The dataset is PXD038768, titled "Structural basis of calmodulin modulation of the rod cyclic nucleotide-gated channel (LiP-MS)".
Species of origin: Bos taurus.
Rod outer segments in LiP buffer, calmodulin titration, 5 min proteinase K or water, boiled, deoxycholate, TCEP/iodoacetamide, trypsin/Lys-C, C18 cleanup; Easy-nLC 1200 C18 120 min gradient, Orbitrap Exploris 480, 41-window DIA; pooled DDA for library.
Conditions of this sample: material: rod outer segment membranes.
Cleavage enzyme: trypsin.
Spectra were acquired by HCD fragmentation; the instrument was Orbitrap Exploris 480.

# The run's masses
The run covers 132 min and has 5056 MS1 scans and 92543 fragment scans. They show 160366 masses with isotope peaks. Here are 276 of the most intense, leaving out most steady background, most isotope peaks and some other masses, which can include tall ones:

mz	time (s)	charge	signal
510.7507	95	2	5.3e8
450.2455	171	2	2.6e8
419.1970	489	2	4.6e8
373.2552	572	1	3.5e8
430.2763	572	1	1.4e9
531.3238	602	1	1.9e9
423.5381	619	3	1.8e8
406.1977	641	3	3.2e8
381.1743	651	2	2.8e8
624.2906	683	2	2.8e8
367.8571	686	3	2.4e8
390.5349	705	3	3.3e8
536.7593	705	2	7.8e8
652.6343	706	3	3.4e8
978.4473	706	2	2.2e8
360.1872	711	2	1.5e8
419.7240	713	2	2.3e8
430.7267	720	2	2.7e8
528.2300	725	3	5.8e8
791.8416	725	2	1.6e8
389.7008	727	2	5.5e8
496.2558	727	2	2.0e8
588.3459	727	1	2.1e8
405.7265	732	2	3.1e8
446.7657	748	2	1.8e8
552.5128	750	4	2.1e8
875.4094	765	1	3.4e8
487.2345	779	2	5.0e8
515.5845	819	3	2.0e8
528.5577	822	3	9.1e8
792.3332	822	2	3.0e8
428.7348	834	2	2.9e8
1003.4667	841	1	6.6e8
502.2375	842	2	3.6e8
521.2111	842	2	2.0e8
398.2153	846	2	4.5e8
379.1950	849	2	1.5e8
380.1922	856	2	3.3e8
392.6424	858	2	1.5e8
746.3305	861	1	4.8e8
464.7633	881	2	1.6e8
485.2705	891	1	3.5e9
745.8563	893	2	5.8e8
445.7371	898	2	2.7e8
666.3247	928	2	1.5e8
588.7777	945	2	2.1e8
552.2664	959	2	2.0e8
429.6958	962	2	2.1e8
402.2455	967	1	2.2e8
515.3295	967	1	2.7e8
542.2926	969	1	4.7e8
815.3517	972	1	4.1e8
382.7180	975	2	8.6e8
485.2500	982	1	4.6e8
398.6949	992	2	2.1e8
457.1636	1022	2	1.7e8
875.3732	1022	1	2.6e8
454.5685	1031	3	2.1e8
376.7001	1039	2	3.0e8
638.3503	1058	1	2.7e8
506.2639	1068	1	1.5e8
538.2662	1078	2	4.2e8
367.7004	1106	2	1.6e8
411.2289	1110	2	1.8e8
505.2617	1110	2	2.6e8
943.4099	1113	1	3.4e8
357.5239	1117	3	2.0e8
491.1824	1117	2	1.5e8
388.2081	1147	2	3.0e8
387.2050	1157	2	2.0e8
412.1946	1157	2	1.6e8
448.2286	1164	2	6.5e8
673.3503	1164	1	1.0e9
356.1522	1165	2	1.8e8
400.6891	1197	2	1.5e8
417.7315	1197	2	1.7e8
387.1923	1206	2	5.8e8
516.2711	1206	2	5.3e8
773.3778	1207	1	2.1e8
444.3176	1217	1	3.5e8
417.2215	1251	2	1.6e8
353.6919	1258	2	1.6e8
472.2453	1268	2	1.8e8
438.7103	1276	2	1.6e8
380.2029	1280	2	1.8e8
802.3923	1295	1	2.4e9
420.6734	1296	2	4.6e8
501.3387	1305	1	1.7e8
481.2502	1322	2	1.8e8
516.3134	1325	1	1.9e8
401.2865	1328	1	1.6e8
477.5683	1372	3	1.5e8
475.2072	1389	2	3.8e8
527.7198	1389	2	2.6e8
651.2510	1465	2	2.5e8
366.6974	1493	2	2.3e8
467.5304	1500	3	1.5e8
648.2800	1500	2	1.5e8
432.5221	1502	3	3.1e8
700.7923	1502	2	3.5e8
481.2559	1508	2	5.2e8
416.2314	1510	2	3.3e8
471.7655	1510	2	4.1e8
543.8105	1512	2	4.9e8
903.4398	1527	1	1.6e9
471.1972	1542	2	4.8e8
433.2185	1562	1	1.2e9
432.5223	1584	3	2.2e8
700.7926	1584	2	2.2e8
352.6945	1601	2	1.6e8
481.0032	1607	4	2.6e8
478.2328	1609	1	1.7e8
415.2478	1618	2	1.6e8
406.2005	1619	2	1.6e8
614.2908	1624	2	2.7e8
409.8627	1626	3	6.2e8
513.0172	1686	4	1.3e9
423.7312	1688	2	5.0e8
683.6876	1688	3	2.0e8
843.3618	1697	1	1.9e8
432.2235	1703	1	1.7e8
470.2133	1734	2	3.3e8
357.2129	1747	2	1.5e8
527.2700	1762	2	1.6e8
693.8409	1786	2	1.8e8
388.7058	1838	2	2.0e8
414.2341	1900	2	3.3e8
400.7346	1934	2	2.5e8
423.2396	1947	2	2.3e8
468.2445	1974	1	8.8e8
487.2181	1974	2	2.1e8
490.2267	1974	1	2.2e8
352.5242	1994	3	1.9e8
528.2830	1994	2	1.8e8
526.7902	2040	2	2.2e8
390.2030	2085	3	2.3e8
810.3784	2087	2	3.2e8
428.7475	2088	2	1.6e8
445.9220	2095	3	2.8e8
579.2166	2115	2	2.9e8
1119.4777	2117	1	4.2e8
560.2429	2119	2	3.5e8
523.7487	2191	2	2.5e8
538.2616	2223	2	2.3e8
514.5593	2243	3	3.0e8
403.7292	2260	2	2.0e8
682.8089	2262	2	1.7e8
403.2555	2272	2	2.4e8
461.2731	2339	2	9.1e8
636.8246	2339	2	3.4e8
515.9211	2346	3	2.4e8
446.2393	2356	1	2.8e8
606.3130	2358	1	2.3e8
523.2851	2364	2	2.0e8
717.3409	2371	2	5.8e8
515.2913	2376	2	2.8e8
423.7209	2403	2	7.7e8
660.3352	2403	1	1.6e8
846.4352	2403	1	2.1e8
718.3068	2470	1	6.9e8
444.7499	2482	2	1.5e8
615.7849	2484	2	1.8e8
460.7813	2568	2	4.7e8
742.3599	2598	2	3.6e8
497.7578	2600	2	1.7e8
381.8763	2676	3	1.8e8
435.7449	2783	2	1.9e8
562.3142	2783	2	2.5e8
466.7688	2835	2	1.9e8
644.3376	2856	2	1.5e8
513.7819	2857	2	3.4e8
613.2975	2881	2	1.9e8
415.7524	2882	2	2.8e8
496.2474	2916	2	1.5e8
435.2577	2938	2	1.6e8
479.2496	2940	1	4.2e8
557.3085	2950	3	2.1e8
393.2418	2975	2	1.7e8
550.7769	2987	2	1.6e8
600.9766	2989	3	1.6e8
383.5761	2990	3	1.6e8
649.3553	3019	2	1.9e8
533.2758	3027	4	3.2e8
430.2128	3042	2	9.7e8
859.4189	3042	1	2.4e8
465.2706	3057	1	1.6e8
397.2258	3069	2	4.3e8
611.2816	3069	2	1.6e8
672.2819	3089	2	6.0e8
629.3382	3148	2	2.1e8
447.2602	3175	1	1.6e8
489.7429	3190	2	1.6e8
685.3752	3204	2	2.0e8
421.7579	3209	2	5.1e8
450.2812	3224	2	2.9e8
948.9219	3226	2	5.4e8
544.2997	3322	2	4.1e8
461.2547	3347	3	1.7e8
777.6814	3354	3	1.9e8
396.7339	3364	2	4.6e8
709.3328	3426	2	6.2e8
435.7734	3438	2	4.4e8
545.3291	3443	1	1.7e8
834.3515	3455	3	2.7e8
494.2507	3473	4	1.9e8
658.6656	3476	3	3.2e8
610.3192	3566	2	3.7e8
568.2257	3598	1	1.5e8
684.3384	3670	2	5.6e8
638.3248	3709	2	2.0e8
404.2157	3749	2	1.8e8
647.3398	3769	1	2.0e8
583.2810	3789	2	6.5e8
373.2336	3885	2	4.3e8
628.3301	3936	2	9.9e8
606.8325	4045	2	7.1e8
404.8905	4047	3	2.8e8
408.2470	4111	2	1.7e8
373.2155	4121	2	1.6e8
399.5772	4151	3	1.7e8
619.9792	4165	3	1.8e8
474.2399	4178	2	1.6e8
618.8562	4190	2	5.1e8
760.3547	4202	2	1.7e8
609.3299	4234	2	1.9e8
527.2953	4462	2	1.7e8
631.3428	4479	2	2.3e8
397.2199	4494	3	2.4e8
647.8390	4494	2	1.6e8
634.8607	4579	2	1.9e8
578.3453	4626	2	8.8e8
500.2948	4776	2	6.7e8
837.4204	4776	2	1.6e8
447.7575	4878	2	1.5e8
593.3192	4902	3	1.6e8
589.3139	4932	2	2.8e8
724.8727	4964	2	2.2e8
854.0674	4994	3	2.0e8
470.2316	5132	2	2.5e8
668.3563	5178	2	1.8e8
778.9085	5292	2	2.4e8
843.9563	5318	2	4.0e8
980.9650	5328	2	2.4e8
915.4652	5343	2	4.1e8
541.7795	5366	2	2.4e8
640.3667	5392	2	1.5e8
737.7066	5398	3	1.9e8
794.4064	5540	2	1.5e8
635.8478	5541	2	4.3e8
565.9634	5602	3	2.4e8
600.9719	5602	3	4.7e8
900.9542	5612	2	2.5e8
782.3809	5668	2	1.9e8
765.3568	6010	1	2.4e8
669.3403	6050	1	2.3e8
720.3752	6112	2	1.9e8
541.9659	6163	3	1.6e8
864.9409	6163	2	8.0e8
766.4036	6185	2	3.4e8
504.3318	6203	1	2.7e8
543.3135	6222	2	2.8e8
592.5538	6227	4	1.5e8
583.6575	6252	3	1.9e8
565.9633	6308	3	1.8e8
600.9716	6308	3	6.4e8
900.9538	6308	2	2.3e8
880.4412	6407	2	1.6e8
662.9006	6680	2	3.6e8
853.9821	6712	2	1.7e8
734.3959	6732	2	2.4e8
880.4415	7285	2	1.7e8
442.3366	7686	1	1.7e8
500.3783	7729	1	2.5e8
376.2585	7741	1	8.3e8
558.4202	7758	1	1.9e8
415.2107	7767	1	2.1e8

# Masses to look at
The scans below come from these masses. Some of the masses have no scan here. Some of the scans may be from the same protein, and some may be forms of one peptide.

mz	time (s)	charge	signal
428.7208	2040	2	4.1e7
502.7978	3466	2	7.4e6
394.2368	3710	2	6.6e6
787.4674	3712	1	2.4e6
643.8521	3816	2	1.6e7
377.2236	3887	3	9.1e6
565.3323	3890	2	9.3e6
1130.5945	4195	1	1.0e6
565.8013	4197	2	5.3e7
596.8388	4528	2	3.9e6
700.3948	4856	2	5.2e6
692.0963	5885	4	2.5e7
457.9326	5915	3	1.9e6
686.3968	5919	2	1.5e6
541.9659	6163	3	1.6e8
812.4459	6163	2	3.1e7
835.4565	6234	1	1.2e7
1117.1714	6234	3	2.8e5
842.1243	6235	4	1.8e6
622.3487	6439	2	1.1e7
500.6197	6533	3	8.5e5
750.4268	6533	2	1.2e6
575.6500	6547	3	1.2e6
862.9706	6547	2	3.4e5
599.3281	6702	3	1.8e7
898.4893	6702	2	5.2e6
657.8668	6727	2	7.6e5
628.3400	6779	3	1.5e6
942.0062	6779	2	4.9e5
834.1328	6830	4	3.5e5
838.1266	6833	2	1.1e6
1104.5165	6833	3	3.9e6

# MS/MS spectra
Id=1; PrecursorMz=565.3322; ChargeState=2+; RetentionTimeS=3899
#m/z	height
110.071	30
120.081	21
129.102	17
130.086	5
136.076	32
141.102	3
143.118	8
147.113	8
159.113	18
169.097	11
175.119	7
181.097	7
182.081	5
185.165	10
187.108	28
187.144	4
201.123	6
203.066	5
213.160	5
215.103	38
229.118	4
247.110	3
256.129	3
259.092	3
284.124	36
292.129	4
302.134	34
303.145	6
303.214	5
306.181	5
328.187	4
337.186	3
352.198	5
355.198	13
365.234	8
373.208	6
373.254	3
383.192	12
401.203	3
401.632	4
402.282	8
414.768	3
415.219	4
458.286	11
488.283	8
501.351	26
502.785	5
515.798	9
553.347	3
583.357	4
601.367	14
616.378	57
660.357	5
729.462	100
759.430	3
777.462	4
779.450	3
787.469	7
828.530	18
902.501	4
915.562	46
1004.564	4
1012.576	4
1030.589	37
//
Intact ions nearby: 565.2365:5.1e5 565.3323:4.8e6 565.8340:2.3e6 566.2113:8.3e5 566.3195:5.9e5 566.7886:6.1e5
Ions assigned:
147.113,y1
303.214,y2
402.282,y3
501.351,y4
616.378,y5
729.462,y6
365.234,y6²⁺
828.530,y7
414.768,y7²⁺
915.562,y8
458.286,y8²⁺
1030.589,y9
515.798,y9²⁺
215.103,b2
302.134,b3
401.203,b4
129.102,y1-H2O
130.086,y1-NH3
1012.576,y9-H2O
284.124,b3-H2O
383.192,b4-H2O
187.108,a2
373.208,a4
185.165,int. VL-CO
201.123,int. LD-CO
203.066,int. DS
213.160,int. VL
229.118,int. LD
328.187,int. VLD
415.219,int. DSVL
Peptide: VDSVLDVVRK
ID confidence: 0.99
Competing matches: nothing close

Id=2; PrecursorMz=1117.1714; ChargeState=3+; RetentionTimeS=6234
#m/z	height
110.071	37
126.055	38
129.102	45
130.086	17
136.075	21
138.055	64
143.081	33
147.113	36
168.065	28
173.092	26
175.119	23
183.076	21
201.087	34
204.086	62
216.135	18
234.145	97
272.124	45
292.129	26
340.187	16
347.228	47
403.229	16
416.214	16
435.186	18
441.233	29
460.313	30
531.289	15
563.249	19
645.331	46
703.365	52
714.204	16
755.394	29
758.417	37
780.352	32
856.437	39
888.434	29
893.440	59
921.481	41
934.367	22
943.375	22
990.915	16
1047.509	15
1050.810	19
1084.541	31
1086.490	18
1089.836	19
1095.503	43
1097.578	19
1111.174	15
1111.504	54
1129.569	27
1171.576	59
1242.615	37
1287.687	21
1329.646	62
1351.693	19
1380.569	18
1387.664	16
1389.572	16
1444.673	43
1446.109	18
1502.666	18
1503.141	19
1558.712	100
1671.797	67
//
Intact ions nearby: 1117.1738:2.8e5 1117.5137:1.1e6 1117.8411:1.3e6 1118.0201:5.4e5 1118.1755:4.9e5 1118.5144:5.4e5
Ions assigned:
147.113,y1
234.145,y2
347.228,y3
460.313,y4
1351.693,y15
201.087,b2
714.204,b6
943.375,b16²⁺
129.102,y1-H2O
130.086,y1-NH3
216.135,y2-H2O
531.289,y11-H2O²⁺
1287.687,y15-CH4SO
183.076,b2-H2O
934.367,b16-H2O²⁺
990.915,b17-H2O²⁺
173.092,a2
1111.174,precursor-H2O³⁺
1111.504,precursor-NH3³⁺
110.071,immonium H
Peptide: EAESC[+57.0215]DC[+57.0215]LQGFQLTHSLGGGTGSGM[+15.9949]GTLLISK with a sodium ion in place of a proton (+21.982 Da); the site is not settled
ID confidence: 0.40
Competing matches: nothing close

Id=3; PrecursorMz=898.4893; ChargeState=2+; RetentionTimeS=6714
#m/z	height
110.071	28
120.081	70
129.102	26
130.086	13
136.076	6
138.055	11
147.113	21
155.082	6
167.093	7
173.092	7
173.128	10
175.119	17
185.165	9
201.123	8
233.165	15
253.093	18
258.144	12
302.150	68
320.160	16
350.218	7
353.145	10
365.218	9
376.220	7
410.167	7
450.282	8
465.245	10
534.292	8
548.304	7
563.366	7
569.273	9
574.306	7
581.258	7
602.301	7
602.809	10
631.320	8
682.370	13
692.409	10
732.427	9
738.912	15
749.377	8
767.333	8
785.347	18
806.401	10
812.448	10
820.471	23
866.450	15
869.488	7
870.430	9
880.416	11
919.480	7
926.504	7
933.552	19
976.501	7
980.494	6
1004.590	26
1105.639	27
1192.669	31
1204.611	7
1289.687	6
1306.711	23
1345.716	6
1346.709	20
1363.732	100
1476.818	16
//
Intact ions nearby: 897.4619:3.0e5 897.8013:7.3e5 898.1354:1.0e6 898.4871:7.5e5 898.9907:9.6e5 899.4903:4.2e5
Ions assigned:
175.119,y1
450.282,y3
563.366,y4
692.409,y5
820.471,y6
933.552,y7
1004.590,y8
1105.639,y9
1192.669,y10
1306.711,y11
1363.732,y12
682.370,y12²⁺
1476.818,y13
738.912,y13²⁺
812.448,y14²⁺
173.092,b2
320.160,b3
976.501,b10
1289.687,y11-NH3
1345.716,y12-H2O
155.082,b2-H2O
302.150,b3-H2O
120.081,immonium F
Peptide: ATFIGNSTAIQELFKR
ID confidence: 0.99
Competing matches: nothing close

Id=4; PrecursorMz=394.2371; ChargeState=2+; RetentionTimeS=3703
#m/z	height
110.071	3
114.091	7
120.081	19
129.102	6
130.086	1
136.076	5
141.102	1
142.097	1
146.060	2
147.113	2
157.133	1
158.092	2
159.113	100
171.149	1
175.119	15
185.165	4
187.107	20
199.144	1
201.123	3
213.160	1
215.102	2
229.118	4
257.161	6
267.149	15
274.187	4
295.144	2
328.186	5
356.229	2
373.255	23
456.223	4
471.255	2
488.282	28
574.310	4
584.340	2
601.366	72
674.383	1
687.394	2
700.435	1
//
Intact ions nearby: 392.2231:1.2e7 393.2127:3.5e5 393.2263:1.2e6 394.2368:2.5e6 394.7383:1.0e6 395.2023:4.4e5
Ions assigned:
175.119,y1
274.187,y2
373.255,y3
488.282,y4
601.366,y5
700.435,y6
187.107,b2
158.092,y1-NH3
257.161,y2-NH3
356.229,y3-NH3
471.255,y4-NH3
584.340,y5-NH3
159.113,a2
171.149,int. VV-CO
185.165,int. VL-CO
199.144,int. VV
201.123,int. LD-CO
213.160,int. VL
215.102,int. DV
229.118,int. LD
328.186,int. VLD
Peptide: SVLDVVR
ID confidence: 0.99
Competing matches: nothing close

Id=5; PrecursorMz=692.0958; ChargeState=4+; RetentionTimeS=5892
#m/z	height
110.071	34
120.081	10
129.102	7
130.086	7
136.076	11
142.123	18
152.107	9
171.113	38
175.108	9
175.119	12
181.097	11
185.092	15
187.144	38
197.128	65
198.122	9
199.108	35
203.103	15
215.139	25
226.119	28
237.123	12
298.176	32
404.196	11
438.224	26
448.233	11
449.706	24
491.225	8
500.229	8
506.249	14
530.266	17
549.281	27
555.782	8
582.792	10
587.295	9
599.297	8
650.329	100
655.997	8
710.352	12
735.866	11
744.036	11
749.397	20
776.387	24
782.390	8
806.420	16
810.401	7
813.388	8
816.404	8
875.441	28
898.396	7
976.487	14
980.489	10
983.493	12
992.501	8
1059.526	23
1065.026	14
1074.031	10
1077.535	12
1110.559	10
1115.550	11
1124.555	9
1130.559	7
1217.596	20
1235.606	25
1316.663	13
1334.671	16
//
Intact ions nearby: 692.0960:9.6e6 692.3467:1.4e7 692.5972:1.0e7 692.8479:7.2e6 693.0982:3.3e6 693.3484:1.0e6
Ions assigned:
175.119,y1
448.233,y3
549.281,y4
650.329,y5
749.397,y6
806.420,y7
215.139,b2
875.441,y8-H2O
438.224,y8-H2O²⁺
197.128,b2-H2O
298.176,b3-H2O
776.387,b14-H2O²⁺
187.144,a2
171.113,int. TP-CO
175.108,int. TT-CO
181.097,int. TP-H2O
185.092,int. TT-H2O
199.108,int. TP
203.103,int. TT
110.071,immonium H
136.076,immonium Y
Peptide: LTTPTYGDLNH[+57.0215]LVSATMSGVTTC[+57.0215]LR
ID confidence: 0.20
Competing matches: LTTPTYGDLNHLVSATM[+57.0215]SGVTTC[+57.0215]LR (0.05)
These differ only in where the modification sits.

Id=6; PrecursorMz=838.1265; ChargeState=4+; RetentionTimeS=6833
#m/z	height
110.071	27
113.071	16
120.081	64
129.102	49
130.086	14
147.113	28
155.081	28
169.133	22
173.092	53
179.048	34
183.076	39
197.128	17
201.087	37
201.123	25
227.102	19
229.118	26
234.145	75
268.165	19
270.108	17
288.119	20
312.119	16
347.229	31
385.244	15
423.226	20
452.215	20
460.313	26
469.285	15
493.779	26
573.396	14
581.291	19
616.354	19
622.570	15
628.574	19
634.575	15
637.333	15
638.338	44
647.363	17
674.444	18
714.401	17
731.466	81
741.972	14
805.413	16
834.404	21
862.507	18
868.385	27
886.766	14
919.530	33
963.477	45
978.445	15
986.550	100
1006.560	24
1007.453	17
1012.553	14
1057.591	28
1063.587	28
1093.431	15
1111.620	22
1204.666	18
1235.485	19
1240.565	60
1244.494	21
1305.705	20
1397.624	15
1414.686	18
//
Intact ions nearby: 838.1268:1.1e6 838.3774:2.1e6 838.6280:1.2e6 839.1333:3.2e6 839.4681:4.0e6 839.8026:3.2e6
Ions assigned: none made
Peptide: unidentified

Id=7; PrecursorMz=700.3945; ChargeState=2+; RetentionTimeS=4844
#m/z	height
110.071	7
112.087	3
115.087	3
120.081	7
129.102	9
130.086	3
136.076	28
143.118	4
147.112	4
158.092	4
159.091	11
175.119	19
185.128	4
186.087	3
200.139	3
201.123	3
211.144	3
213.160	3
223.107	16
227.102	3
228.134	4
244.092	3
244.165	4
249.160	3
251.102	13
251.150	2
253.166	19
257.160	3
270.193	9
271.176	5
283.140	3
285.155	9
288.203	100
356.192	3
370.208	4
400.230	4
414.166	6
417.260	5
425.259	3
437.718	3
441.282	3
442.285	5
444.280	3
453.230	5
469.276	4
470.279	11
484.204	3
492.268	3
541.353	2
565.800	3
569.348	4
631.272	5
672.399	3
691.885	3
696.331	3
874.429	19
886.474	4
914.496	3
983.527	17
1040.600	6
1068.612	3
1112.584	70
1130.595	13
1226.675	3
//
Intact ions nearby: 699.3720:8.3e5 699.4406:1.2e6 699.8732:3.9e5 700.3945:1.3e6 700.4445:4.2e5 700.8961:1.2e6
Ions assigned:
175.119,y1
288.203,y2
886.474,y8
983.527,y9
492.268,y9²⁺
1130.595,y10
565.800,y10²⁺
270.193,b2
417.260,b3
1112.584,b10
158.092,y1-NH3
271.176,y2-NH3
253.166,b2-NH3
400.230,b3-NH3
691.885,precursor-NH3²⁺
186.087,int. GQ
200.139,int. LN-CO
228.134,int. LN
283.140,int. PGQ
356.192,int. QLN
112.087,immonium R-NH3
120.081,immonium F
Peptide: LRFPGQLNADLR
ID confidence: 0.80
Competing matches: nothing close

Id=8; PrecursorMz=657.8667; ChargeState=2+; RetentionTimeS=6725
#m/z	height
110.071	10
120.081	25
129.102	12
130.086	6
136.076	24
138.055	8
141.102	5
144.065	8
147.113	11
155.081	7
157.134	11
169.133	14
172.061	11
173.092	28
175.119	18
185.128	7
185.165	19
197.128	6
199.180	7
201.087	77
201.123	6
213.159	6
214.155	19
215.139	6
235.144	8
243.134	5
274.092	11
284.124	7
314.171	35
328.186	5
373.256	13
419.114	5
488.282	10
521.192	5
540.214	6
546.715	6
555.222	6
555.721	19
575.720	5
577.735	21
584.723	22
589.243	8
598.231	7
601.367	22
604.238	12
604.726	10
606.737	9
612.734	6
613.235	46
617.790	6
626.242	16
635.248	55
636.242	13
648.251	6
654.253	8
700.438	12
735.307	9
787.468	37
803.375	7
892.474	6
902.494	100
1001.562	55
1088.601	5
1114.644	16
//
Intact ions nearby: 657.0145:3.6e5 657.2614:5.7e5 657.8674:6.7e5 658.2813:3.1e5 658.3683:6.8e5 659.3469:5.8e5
Against scan 4, the neutral mass is about 527.26 Da heavier. The peaks in common include that scan's y1, y3, y4, y5 and y6.
Ions assigned:
175.119,y1
373.256,y3
488.282,y4
601.367,y5
700.438,y6
787.468,y7
902.494,y8
1001.562,y9
1114.644,y10
201.087,b2
314.171,b3
173.092,a2
185.165,int. LV-CO
213.159,int. LV
215.139,int. EL-CO
243.134,int. EL
328.186,int. LVD
Peptide: AELVDSVLDVVR
ID confidence: 0.99
Competing matches: nothing close

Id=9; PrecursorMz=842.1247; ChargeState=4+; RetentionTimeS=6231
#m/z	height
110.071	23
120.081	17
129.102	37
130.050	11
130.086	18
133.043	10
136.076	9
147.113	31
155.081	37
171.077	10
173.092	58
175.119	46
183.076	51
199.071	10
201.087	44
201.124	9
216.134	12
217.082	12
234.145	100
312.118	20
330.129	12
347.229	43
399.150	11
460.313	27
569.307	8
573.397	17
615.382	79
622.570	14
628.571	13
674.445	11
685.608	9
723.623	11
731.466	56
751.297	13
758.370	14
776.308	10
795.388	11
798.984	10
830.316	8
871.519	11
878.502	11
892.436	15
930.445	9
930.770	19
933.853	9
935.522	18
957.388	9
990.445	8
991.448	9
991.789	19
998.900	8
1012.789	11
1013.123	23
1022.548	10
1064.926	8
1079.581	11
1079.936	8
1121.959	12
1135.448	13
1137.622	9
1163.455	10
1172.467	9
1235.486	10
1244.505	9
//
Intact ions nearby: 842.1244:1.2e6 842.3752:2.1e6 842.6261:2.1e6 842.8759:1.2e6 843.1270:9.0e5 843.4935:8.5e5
Ions assigned: none made
Peptide: no reliable match

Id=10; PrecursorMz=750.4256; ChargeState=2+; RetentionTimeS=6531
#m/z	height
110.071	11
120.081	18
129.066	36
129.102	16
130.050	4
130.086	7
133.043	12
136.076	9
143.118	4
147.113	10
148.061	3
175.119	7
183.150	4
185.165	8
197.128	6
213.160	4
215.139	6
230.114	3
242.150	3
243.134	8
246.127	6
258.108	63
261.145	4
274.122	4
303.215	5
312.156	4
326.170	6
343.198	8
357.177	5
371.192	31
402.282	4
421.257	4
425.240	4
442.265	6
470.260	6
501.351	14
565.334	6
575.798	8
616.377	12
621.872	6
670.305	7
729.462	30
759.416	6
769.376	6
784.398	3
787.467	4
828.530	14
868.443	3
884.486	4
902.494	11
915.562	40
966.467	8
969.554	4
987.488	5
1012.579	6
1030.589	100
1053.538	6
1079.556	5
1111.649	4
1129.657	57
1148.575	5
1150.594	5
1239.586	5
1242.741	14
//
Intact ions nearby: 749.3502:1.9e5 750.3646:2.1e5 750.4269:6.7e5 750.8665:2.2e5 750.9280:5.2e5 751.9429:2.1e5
Relative to scan 1, the neutral mass is about 370.19 Da heavier. Recurring here: that scan's y2, y3, y4, y5, y6, y7, y8 and y9.
Ions assigned:
147.113,y1
303.215,y2
402.282,y3
501.351,y4
616.377,y5
729.462,y6
828.530,y7
915.562,y8
1030.589,y9
1129.657,y10
565.334,y10²⁺
1242.741,y11
621.872,y11²⁺
129.066,b2
258.108,b3
371.192,b4
470.260,b5
129.102,y1-H2O
130.086,y1-NH3
1012.579,y9-H2O
1111.649,y10-H2O
230.114,a3
343.198,a4
442.265,a5
185.165,int. LV-CO
213.160,int. LV
215.139,int. EL-CO
243.134,int. EL
Peptide: GAELVDSVLDVVRK
ID confidence: 0.99
Competing matches: nothing close

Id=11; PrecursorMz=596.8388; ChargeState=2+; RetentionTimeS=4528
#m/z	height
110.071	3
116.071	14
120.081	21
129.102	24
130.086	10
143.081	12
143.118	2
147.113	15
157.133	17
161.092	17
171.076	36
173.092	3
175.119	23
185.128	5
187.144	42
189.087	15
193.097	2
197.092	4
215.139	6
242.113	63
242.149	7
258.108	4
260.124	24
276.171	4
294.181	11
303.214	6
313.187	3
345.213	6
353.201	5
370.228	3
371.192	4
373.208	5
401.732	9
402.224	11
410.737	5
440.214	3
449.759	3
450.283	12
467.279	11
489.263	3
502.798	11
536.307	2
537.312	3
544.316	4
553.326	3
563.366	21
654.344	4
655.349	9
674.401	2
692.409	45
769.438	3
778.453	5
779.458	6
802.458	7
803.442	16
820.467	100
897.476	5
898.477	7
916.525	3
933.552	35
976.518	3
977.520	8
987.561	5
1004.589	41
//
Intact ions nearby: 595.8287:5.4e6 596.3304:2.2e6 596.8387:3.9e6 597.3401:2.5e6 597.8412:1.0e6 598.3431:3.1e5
Compared with scan 3, this peptide measures about 603.30 Da lighter. The peaks in common include scan 3's y1, y3, y4, y5, y6, y7 and y8. Moved by the same mass: that scan's b10 to 373.208 (b4 here).
Ions assigned:
175.119,y1
303.214,y2
450.283,y3
563.366,y4
692.409,y5
820.467,y6
410.737,y6²⁺
933.552,y7
467.279,y7²⁺
1004.589,y8
502.798,y8²⁺
553.326,y9²⁺
189.087,b2
260.124,b3
373.208,b4
674.401,y5-H2O
802.458,y6-H2O
803.442,y6-NH3
401.732,y6-H2O²⁺
402.224,y6-NH3²⁺
916.525,y7-NH3
987.561,y8-NH3
544.316,y9-H2O²⁺
171.076,b2-H2O
242.113,b3-H2O
161.092,a2
345.213,a4
157.133,int. AI-CO
173.092,int. TA
185.128,int. AI
242.149,int. IQ
258.108,int. QE
276.171,int. FK
313.187,int. AIQ
371.192,int. IQE
120.081,immonium F
Peptide: STAIQELFKR
ID confidence: 0.99
Competing matches: nothing close

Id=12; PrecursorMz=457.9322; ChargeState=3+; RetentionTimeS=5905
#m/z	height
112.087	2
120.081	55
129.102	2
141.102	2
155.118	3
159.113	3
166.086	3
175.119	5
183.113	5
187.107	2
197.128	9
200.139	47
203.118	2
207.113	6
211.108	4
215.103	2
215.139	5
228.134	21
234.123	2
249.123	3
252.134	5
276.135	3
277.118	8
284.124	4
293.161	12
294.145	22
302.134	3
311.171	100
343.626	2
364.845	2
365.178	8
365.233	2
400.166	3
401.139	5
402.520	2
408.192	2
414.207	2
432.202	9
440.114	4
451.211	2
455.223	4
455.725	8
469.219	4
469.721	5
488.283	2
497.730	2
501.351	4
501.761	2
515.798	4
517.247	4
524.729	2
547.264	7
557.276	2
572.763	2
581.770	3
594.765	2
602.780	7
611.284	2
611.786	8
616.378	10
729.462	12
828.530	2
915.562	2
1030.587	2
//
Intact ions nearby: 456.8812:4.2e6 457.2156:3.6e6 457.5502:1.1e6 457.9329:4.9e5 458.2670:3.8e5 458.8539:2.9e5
Compared with scan 10, this peptide measures about 128.06 Da lighter. Recurring here: that scan's y4, y5, y6, y7, y8 and y9.
Ions assigned:
501.351,y4
616.378,y5
729.462,y6
365.233,y6²⁺
828.530,y7
915.562,y8
1030.587,y9
515.798,y9²⁺
129.102,y1-H2O
215.139,a2
112.087,immonium R-NH3
Peptide: ELVDSVLDVVRK
ID confidence: 0.85
Competing matches: nothing close

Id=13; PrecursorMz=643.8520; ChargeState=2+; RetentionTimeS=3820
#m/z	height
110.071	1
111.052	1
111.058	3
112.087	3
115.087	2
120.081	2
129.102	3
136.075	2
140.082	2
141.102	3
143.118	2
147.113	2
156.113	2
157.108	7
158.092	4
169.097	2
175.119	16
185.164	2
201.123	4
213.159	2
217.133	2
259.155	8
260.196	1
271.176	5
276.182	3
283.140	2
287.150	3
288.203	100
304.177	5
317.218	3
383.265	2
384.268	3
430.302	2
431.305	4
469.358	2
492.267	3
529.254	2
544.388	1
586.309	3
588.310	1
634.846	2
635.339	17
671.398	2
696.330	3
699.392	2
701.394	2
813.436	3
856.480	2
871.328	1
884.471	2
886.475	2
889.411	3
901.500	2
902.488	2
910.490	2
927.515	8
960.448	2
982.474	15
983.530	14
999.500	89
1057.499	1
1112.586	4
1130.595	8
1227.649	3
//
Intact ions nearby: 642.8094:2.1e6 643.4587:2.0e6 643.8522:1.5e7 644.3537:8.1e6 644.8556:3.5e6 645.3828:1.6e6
Ions assigned:
175.119,y1
288.203,y2
588.310,y5
701.394,y6
886.475,y8
983.530,y9
492.267,y9²⁺
1130.595,y10
304.177,b2
586.309,b5
699.392,b6
813.436,b7
884.471,b8
999.500,b9
1112.586,b10
157.108,y1-H2O
158.092,y1-NH3
271.176,y2-NH3
287.150,b2-NH3
982.474,b9-NH3
276.182,a2
671.398,a6
856.480,a8
634.846,precursor-H2O²⁺
635.339,precursor-NH3²⁺
283.140,int. PGQ
112.087,immonium R-NH3
120.081,immonium F
Peptide: RFPGQLNADLR
ID confidence: 0.99
Competing matches: nothing close

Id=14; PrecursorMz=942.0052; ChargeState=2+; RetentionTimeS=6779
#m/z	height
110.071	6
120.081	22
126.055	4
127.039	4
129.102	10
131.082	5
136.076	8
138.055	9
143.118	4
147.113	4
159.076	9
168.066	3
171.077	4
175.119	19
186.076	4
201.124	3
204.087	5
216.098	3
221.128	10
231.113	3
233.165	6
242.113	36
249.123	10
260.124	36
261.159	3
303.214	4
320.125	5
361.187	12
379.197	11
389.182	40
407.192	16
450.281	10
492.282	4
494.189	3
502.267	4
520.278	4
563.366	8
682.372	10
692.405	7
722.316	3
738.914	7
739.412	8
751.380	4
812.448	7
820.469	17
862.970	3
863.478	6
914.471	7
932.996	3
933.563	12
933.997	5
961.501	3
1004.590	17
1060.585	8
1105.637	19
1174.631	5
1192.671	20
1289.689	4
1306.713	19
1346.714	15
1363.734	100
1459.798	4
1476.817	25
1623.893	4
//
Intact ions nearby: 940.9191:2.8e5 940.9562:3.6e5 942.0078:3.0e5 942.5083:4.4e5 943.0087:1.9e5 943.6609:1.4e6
Compared with scan 3, this peptide measures about 87.03 Da heavier. Shared peaks include scan 3's y9, y10, y11, y12, y12²⁺, y13, y13²⁺ and y14²⁺. Shifted by that mass: scan 3's b2 to 260.124 (b3 here), b3 to 407.192 (b4 here).
Ions assigned:
175.119,y1
303.214,y2
450.281,y3
563.366,y4
692.405,y5
820.469,y6
1004.590,y8
1105.637,y9
1192.671,y10
1306.713,y11
1363.734,y12
682.372,y12²⁺
1476.817,y13
738.914,y13²⁺
1623.893,y14
812.448,y14²⁺
862.970,y15²⁺
159.076,b2
260.124,b3
407.192,b4
520.278,b5
1289.689,y11-NH3
1346.714,y12-NH3
1459.798,y13-NH3
242.113,b3-H2O
389.182,b4-H2O
502.267,b5-H2O
131.082,a2
379.197,a4
492.282,a5
932.996,precursor-H2O²⁺
221.128,int. TF-CO
231.113,int. TF-H2O
233.165,int. FI-CO
249.123,int. TF
261.159,int. FI
120.081,immonium F
739.412,y13²⁺ 13C
863.478,y15²⁺ 13C
Peptide: SATFIGNSTAIQELFKR
ID confidence: 0.99
Competing matches: nothing close

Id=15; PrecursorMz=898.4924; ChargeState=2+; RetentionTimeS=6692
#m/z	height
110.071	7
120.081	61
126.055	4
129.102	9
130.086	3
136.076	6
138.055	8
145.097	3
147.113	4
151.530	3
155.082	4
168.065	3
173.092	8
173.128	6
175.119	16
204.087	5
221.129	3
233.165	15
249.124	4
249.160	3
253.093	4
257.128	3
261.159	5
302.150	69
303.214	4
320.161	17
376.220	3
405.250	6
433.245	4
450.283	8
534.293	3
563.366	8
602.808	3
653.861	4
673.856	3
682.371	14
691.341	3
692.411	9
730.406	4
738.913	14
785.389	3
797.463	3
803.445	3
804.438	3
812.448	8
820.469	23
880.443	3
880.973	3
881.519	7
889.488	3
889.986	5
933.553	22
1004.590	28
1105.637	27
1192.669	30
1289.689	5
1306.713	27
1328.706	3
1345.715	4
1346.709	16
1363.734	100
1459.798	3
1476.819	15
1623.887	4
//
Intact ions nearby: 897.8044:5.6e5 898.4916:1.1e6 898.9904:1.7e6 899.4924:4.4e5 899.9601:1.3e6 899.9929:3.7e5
Same precursor as scan 3 and at about the same time. Shared peaks include that scan's y9, y10, y11, y12, y12²⁺, y13, y13²⁺ and y14²⁺.
Ions assigned:
175.119,y1
303.214,y2
450.283,y3
563.366,y4
692.411,y5
820.469,y6
933.553,y7
1004.590,y8
1105.637,y9
1192.669,y10
1306.713,y11
653.861,y11²⁺
1363.734,y12
682.371,y12²⁺
1476.819,y13
738.913,y13²⁺
1623.887,y14
812.448,y14²⁺
173.092,b2
320.161,b3
433.245,b4
691.341,b7
803.445,y6-NH3
1289.689,y11-NH3
1345.715,y12-H2O
673.856,y12-NH3²⁺
1459.798,y13-NH3
730.406,y13-NH3²⁺
155.082,b2-H2O
302.150,b3-H2O
145.097,a2
405.250,a4
889.488,precursor-H2O²⁺
221.129,int. TF-CO
233.165,int. FI-CO
249.124,int. TF
261.159,int. FI
120.081,immonium F
889.986,precursor-H2O²⁺ 13C
Peptide: ATFIGNSTAIQELFKR
ID confidence: 0.99
Competing matches: nothing close

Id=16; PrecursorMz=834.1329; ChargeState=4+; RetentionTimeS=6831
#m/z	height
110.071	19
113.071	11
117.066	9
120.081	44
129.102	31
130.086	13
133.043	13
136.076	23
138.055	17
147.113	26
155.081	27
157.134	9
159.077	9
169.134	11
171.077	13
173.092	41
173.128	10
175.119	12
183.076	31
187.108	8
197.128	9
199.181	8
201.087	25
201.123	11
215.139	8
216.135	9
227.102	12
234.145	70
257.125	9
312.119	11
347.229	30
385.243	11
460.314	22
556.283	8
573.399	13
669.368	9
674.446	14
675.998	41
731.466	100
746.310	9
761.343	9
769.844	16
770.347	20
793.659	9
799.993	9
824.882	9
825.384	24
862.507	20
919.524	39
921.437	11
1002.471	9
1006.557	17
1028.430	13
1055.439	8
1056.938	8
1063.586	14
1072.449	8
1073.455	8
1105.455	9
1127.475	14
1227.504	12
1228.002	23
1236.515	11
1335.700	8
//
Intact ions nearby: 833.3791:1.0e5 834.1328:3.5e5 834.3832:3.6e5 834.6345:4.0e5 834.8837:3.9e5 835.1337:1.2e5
Ions assigned:
147.113,y1
234.145,y2
347.229,y3
460.314,y4
573.399,y5
674.446,y6
731.466,y7
862.507,y8
919.524,y9
1006.557,y10
1063.586,y11
1335.700,y15
201.087,b2
1028.430,b18²⁺
1056.938,b19²⁺
1236.515,b24²⁺
129.102,y1-H2O
130.086,y1-NH3
216.135,y2-H2O
183.076,b2-H2O
1127.475,b21-NH3²⁺
1227.504,b24-H2O²⁺
1228.002,b24-NH3²⁺
173.092,a2
159.077,int. GT
173.128,int. SL-CO
197.128,int. LT-H2O
201.123,int. SL
215.139,int. LT
385.243,int. GTLL
110.071,immonium H
120.081,immonium F
133.043,immonium C(cam)
Peptide: EAESC[+57.0215]DC[+57.0215]LQGFQLTHSLGGGTGSGMGTLLISK and a sodium ion in place of a proton (+21.982 Da), position not fixed by the fragments
ID confidence: 0.40
Competing matches: nothing close

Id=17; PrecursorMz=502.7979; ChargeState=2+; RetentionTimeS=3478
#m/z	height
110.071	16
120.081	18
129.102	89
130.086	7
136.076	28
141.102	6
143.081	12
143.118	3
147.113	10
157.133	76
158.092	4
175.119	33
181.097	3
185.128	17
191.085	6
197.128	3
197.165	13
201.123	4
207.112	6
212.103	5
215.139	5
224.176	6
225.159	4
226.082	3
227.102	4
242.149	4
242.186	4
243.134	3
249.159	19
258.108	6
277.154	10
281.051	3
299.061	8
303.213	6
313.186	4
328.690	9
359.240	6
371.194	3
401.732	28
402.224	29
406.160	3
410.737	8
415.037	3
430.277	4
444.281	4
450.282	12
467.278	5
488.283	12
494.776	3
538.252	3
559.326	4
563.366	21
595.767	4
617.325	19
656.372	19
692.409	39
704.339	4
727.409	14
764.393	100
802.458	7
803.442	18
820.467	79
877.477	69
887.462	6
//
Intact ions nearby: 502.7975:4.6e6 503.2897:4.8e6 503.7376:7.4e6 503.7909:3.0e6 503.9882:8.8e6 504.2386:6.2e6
Relative to scan 11, this peptide measures about 188.08 Da lighter. The peaks in common include scan 11's y1, y2, y3, y4, y5, y6, y6²⁺ and y7²⁺. Moved by the same mass: that scan's b4 to 185.128 (b2 here).
Ions assigned:
175.119,y1
303.213,y2
450.282,y3
563.366,y4
692.409,y5
820.467,y6
410.737,y6²⁺
467.278,y7²⁺
185.128,b2
313.186,b3
158.092,y1-NH3
802.458,y6-H2O
803.442,y6-NH3
401.732,y6-H2O²⁺
402.224,y6-NH3²⁺
157.133,a2
215.139,int. EL-CO
242.149,int. IQ
243.134,int. EL
258.108,int. QE
371.194,int. IQE
120.081,immonium F
Peptide: AIQELFKR
ID confidence: 0.99
Competing matches: nothing close

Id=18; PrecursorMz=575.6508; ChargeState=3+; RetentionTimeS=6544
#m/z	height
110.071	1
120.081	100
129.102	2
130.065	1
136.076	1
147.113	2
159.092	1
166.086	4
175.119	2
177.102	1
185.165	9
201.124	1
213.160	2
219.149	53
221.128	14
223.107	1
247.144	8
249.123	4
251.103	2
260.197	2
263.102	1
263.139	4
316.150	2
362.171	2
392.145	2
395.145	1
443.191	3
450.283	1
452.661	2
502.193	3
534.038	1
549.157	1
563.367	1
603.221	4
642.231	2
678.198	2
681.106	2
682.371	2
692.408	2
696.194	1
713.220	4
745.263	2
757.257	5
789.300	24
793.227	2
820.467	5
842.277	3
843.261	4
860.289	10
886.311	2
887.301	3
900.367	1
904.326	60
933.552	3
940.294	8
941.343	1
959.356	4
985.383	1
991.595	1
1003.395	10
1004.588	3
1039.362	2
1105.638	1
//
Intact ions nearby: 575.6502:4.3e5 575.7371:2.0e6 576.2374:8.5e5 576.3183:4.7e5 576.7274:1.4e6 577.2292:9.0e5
Against scan 3, the neutral mass is about 71.03 Da lighter. Recurring here: scan 3's y3, y4, y5, y6, y7, y8, y9 and y12²⁺. Moved by the same mass: scan 3's b3 to 249.123 (b2 here).
Ions assigned:
175.119,y1
450.283,y3
563.367,y4
692.408,y5
820.467,y6
933.552,y7
1004.588,y8
1105.638,y9
682.371,y12²⁺
249.123,b2
221.128,a2
120.081,immonium F
Peptide: TFIGNSTAIQELFKR
ID confidence: 0.99
Competing matches: nothing close

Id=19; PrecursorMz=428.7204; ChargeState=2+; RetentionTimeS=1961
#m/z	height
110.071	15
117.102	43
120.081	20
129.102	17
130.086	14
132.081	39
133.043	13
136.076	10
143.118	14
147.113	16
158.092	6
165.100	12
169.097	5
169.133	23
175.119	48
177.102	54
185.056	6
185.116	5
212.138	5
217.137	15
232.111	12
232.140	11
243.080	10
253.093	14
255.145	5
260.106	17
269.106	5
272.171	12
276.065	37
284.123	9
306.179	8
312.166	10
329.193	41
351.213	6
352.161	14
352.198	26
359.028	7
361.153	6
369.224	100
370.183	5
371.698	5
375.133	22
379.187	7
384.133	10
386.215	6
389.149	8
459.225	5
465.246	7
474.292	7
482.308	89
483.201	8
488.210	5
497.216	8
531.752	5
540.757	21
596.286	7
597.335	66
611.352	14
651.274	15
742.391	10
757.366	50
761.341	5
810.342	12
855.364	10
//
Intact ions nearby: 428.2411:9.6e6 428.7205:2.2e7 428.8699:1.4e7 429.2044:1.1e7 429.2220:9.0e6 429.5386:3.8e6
Ions assigned:
175.119,y1
272.171,y2
369.224,y3
482.308,y4
597.335,y5
757.366,y6
379.187,y6²⁺
260.106,b2
375.133,b3
158.092,y1-NH3
255.145,y2-NH3
351.213,y3-H2O
352.198,y3-NH3
370.183,y6-H2O²⁺
232.111,a2
276.065,int. C[+57.0215]D
389.149,int. C[+57.0215]DI
133.043,immonium C(cam)
Peptide: VC[+57.0215]DIPPR
ID confidence: 0.99
Competing matches: nothing close

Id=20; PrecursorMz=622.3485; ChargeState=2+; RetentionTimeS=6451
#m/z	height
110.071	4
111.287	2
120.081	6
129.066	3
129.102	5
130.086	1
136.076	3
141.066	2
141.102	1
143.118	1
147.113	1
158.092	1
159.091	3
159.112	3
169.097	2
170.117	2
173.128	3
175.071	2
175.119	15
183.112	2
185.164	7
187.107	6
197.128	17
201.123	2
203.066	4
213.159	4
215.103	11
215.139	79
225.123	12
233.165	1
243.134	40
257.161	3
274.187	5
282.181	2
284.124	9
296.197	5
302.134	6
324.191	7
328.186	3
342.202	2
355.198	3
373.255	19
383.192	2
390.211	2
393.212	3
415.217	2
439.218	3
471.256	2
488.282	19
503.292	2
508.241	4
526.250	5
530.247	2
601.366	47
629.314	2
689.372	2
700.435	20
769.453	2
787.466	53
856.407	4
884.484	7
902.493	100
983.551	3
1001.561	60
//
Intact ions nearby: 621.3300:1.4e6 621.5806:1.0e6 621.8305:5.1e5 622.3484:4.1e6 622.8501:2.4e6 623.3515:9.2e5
Relative to scan 8, the neutral mass is about 71.04 Da lighter. Recurring here: that scan's y1, y3, y4, y5, y6, y7, y8 and y9. Shifted by that mass: that scan's b3 to 243.134 (b2 here).
Ions assigned:
175.119,y1
274.187,y2
373.255,y3
488.282,y4
601.366,y5
700.435,y6
787.466,y7
902.493,y8
1001.561,y9
243.134,b2
342.202,b3
158.092,y1-NH3
257.161,y2-NH3
471.256,y4-NH3
769.453,y7-H2O
884.484,y8-H2O
983.551,y9-H2O
225.123,b2-H2O
324.191,b3-H2O
439.218,b4-H2O
526.250,b5-H2O
215.139,a2
159.112,int. SV-CO
169.097,int. SV-H2O
175.071,int. DS-CO
185.164,int. LV-CO
187.107,int. SV
203.066,int. DS
213.159,int. LV
215.103,int. VD
284.124,int. VDS-H2O
302.134,int. VDS
328.186,int. LVD
415.217,int. LVDS
Peptide: ELVDSVLDVVR
ID confidence: 0.99
Competing matches: nothing close

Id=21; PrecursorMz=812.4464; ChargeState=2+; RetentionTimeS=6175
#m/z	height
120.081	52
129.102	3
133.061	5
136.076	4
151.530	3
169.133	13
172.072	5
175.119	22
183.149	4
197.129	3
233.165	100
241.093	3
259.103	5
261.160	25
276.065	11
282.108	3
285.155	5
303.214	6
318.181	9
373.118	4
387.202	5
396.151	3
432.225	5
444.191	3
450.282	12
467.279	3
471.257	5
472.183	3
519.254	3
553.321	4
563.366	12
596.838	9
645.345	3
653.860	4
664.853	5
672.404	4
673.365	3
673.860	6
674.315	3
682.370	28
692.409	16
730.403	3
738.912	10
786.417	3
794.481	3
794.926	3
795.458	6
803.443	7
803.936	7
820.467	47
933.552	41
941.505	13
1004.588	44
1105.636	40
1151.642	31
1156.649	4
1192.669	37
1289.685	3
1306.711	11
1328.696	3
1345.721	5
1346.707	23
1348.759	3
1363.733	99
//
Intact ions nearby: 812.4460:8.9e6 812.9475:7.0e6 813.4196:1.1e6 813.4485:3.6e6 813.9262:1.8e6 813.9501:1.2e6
Compared with scan 18, this peptide measures about 101.05 Da lighter. Shared peaks include that scan's y3, y4, y5, y6, y7, y8, y9 and y12²⁺.
Ions assigned:
175.119,y1
303.214,y2
450.282,y3
563.366,y4
692.409,y5
820.467,y6
933.552,y7
467.279,y7²⁺
1004.588,y8
1105.636,y9
553.321,y9²⁺
1192.669,y10
596.838,y10²⁺
1306.711,y11
653.860,y11²⁺
1363.733,y12
682.370,y12²⁺
738.912,y13²⁺
261.160,b2
318.181,b3
432.225,b4
519.254,b5
1289.685,y11-NH3
645.345,y11-NH3²⁺
1345.721,y12-H2O
1346.707,y12-NH3
673.365,y12-H2O²⁺
673.860,y12-NH3²⁺
730.403,y13-NH3²⁺
674.315,b7-NH3
786.417,b8-H2O
233.165,a2
803.443,precursor-H2O²⁺
803.936,precursor-NH3²⁺
172.072,int. GN
241.093,int. GNS-H2O
259.103,int. GNS
285.155,int. IGN
120.081,immonium F
Peptide: FIGNSTAIQELFKR
ID confidence: 0.99
Competing matches: nothing close

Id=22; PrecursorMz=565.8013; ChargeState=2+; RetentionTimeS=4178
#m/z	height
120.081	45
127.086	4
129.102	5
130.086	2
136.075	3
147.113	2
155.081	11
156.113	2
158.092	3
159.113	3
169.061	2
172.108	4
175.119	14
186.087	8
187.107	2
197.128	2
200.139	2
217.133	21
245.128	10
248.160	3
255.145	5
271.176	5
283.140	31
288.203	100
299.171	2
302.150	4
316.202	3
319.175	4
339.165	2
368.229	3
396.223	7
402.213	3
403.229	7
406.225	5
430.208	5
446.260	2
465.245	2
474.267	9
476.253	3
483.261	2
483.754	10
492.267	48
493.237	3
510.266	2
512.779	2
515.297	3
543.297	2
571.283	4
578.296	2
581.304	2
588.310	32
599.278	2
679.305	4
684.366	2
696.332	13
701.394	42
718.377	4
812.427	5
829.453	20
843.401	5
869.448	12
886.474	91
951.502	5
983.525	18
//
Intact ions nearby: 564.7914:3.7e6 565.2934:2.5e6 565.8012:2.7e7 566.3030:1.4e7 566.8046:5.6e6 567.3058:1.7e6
Relative to scan 13, this peptide measures about 156.10 Da lighter. Recurring here: scan 13's y1, y2, y5, y6, y8, y9 and y9²⁺. Moved by the same mass: that scan's b5 to 430.208 (b4 here), b6 to 543.297 (b5 here), b9 to 843.401 (b8 here).
Ions assigned:
175.119,y1
288.203,y2
403.229,y3
474.267,y4
588.310,y5
701.394,y6
829.453,y7
886.474,y8
983.525,y9
492.267,y9²⁺
245.128,b2
302.150,b3
430.208,b4
543.297,b5
843.401,b8
158.092,y1-NH3
271.176,y2-NH3
571.283,y5-NH3
684.366,y6-NH3
812.427,y7-NH3
406.225,y7-H2O²⁺
869.448,y8-NH3
483.261,y9-H2O²⁺
483.754,y9-NH3²⁺
217.133,a2
402.213,a4
515.297,a5
127.086,int. PG-CO
155.081,int. PG
186.087,int. GQ
283.140,int. PGQ
299.171,int. GQL
396.223,int. PGQL
510.266,int. PGQLN
581.304,int. PGQLNA
120.081,immonium F
Peptide: FPGQLNADLR
ID confidence: 0.99
Competing matches: nothing close

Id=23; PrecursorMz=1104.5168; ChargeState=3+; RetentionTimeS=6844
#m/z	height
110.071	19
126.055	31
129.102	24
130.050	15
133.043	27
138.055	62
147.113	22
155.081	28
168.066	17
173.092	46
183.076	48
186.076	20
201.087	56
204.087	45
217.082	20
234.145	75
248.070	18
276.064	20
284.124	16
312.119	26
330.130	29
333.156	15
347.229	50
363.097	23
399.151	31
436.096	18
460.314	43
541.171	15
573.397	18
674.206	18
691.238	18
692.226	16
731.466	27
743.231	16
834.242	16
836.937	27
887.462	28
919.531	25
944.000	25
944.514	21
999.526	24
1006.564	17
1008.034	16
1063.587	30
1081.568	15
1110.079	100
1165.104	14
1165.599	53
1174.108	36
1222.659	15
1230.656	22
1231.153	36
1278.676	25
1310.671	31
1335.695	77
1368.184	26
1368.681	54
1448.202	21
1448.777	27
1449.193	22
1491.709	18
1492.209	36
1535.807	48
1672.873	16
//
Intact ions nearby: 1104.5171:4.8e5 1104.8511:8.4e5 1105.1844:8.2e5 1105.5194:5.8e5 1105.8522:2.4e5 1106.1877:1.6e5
Ions assigned:
147.113,y1
234.145,y2
347.229,y3
460.314,y4
573.397,y5
731.466,y7
919.531,y9
1006.564,y10
1063.587,y11
1278.676,y14
1335.695,y15
1448.777,y16
1535.807,y17
1672.873,y18
836.937,y18²⁺
887.462,y19²⁺
944.000,y20²⁺
1008.034,y21²⁺
1081.568,y22²⁺
1110.079,y23²⁺
1174.108,y24²⁺
1230.656,y25²⁺
1310.671,y26²⁺
1368.184,y27²⁺
1448.202,y28²⁺
1491.709,y29²⁺
201.087,b2
330.130,b3
692.226,b6
129.102,y1-H2O
999.526,y21-NH3²⁺
1165.104,y24-H2O²⁺
1165.599,y24-NH3²⁺
183.076,b2-H2O
312.119,b3-H2O
399.151,b4-H2O
674.206,b6-H2O
834.242,b7-H2O
173.092,a2
217.082,int. ES
248.070,int. SC[+57.0215]
276.064,int. C[+57.0215]D
333.156,int. QGF
363.097,int. SC[+57.0215]D
436.096,int. C[+57.0215]DC[+57.0215]
110.071,immonium H
133.043,immonium C(cam)
1231.153,y25²⁺ 13C
1368.681,y27²⁺ 13C
1492.209,y29²⁺ 13C
Peptide: EAESC[+57.0215]DC[+57.0215]LQGFQLTHSLGGGTGSGMGTLLISK
ID confidence: 0.99
Competing matches: nothing close

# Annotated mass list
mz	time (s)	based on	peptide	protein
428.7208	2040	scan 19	VC[+57.0215]DIPPR	TUBB4B (or a close relative)
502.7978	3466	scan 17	AIQELFKR	TUBB4B (or a close relative)
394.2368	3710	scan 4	SVLDVVR	TUBB4B (or a close relative)
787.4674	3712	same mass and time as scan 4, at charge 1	SVLDVVR	TUBB4B (or a close relative)
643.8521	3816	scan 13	RFPGQLNADLR	TUBB4B (or a close relative)
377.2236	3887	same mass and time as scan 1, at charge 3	VDSVLDVVRK	TUBB4B (or a close relative)
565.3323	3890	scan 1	VDSVLDVVRK	TUBB4B (or a close relative)
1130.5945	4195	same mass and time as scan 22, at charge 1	FPGQLNADLR	TUBB4B (or a close relative)
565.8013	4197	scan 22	FPGQLNADLR	TUBB4B (or a close relative)
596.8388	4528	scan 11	STAIQELFKR	TUBB4B (or a close relative)
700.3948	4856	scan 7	LRFPGQLNADLR (uncertain)	TUBB4B (or a close relative), if the peptide is right
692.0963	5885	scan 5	LTTPTYGDLNH[+57.0215]LVSATMSGVTTC[+57.0215]LR (only a guess)	TUBB4B (or a close relative), if the peptide is right
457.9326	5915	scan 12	ELVDSVLDVVRK	TUBB4B (or a close relative)
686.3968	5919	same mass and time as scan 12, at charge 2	ELVDSVLDVVRK	TUBB4B (or a close relative)
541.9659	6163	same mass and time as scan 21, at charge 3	FIGNSTAIQELFKR	TUBB4B (or a close relative)
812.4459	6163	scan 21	FIGNSTAIQELFKR	TUBB4B (or a close relative)
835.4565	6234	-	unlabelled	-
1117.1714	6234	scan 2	EAESC[+57.0215]DC[+57.0215]LQGFQLTHSLGGGTGSGM[+15.9949]GTLLISK and a sodium ion in place of a proton (+21.982 Da), position not fixed by the fragments (only a guess)	TUBB4B (or a close relative), if the peptide is right
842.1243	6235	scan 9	unlabelled	-
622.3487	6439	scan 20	ELVDSVLDVVR	TUBB4B (or a close relative)
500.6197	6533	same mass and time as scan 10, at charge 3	GAELVDSVLDVVRK	TUBB4B (or a close relative)
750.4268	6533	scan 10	GAELVDSVLDVVRK	TUBB4B (or a close relative)
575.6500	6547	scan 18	TFIGNSTAIQELFKR	TUBB4B (or a close relative)
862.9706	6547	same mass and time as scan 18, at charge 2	TFIGNSTAIQELFKR	TUBB4B (or a close relative)
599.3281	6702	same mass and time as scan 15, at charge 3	ATFIGNSTAIQELFKR	TUBB4B (or a close relative)
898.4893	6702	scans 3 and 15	ATFIGNSTAIQELFKR	TUBB4B (or a close relative)
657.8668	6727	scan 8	AELVDSVLDVVR	TUBB4B (or a close relative)
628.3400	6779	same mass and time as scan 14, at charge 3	SATFIGNSTAIQELFKR	TUBB4B (or a close relative)
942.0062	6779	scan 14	SATFIGNSTAIQELFKR	TUBB4B (or a close relative)
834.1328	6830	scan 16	EAESC[+57.0215]DC[+57.0215]LQGFQLTHSLGGGTGSGMGTLLISK with a sodium ion in place of a proton (+21.982 Da); the site is not settled (only a guess)	TUBB4B (or a close relative), if the peptide is right
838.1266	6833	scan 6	unlabelled	-
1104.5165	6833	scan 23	EAESC[+57.0215]DC[+57.0215]LQGFQLTHSLGGGTGSGMGTLLISK	TUBB4B (or a close relative)

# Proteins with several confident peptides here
- Scans 1, 3, 4, 8, 10, 11, 12, 13, 14, 15, 17, 18, 19, 20, 21, 22 and 23: 16 peptides of Tubulin beta-4B chain (TUBB4B, Q3MHM5). These scans cover residues 109-154, 241-251, 353-359 and 364-380 of its 445 residues. Each could also come from a close relative. Scans 2, 5, 7 and 16 may belong here too.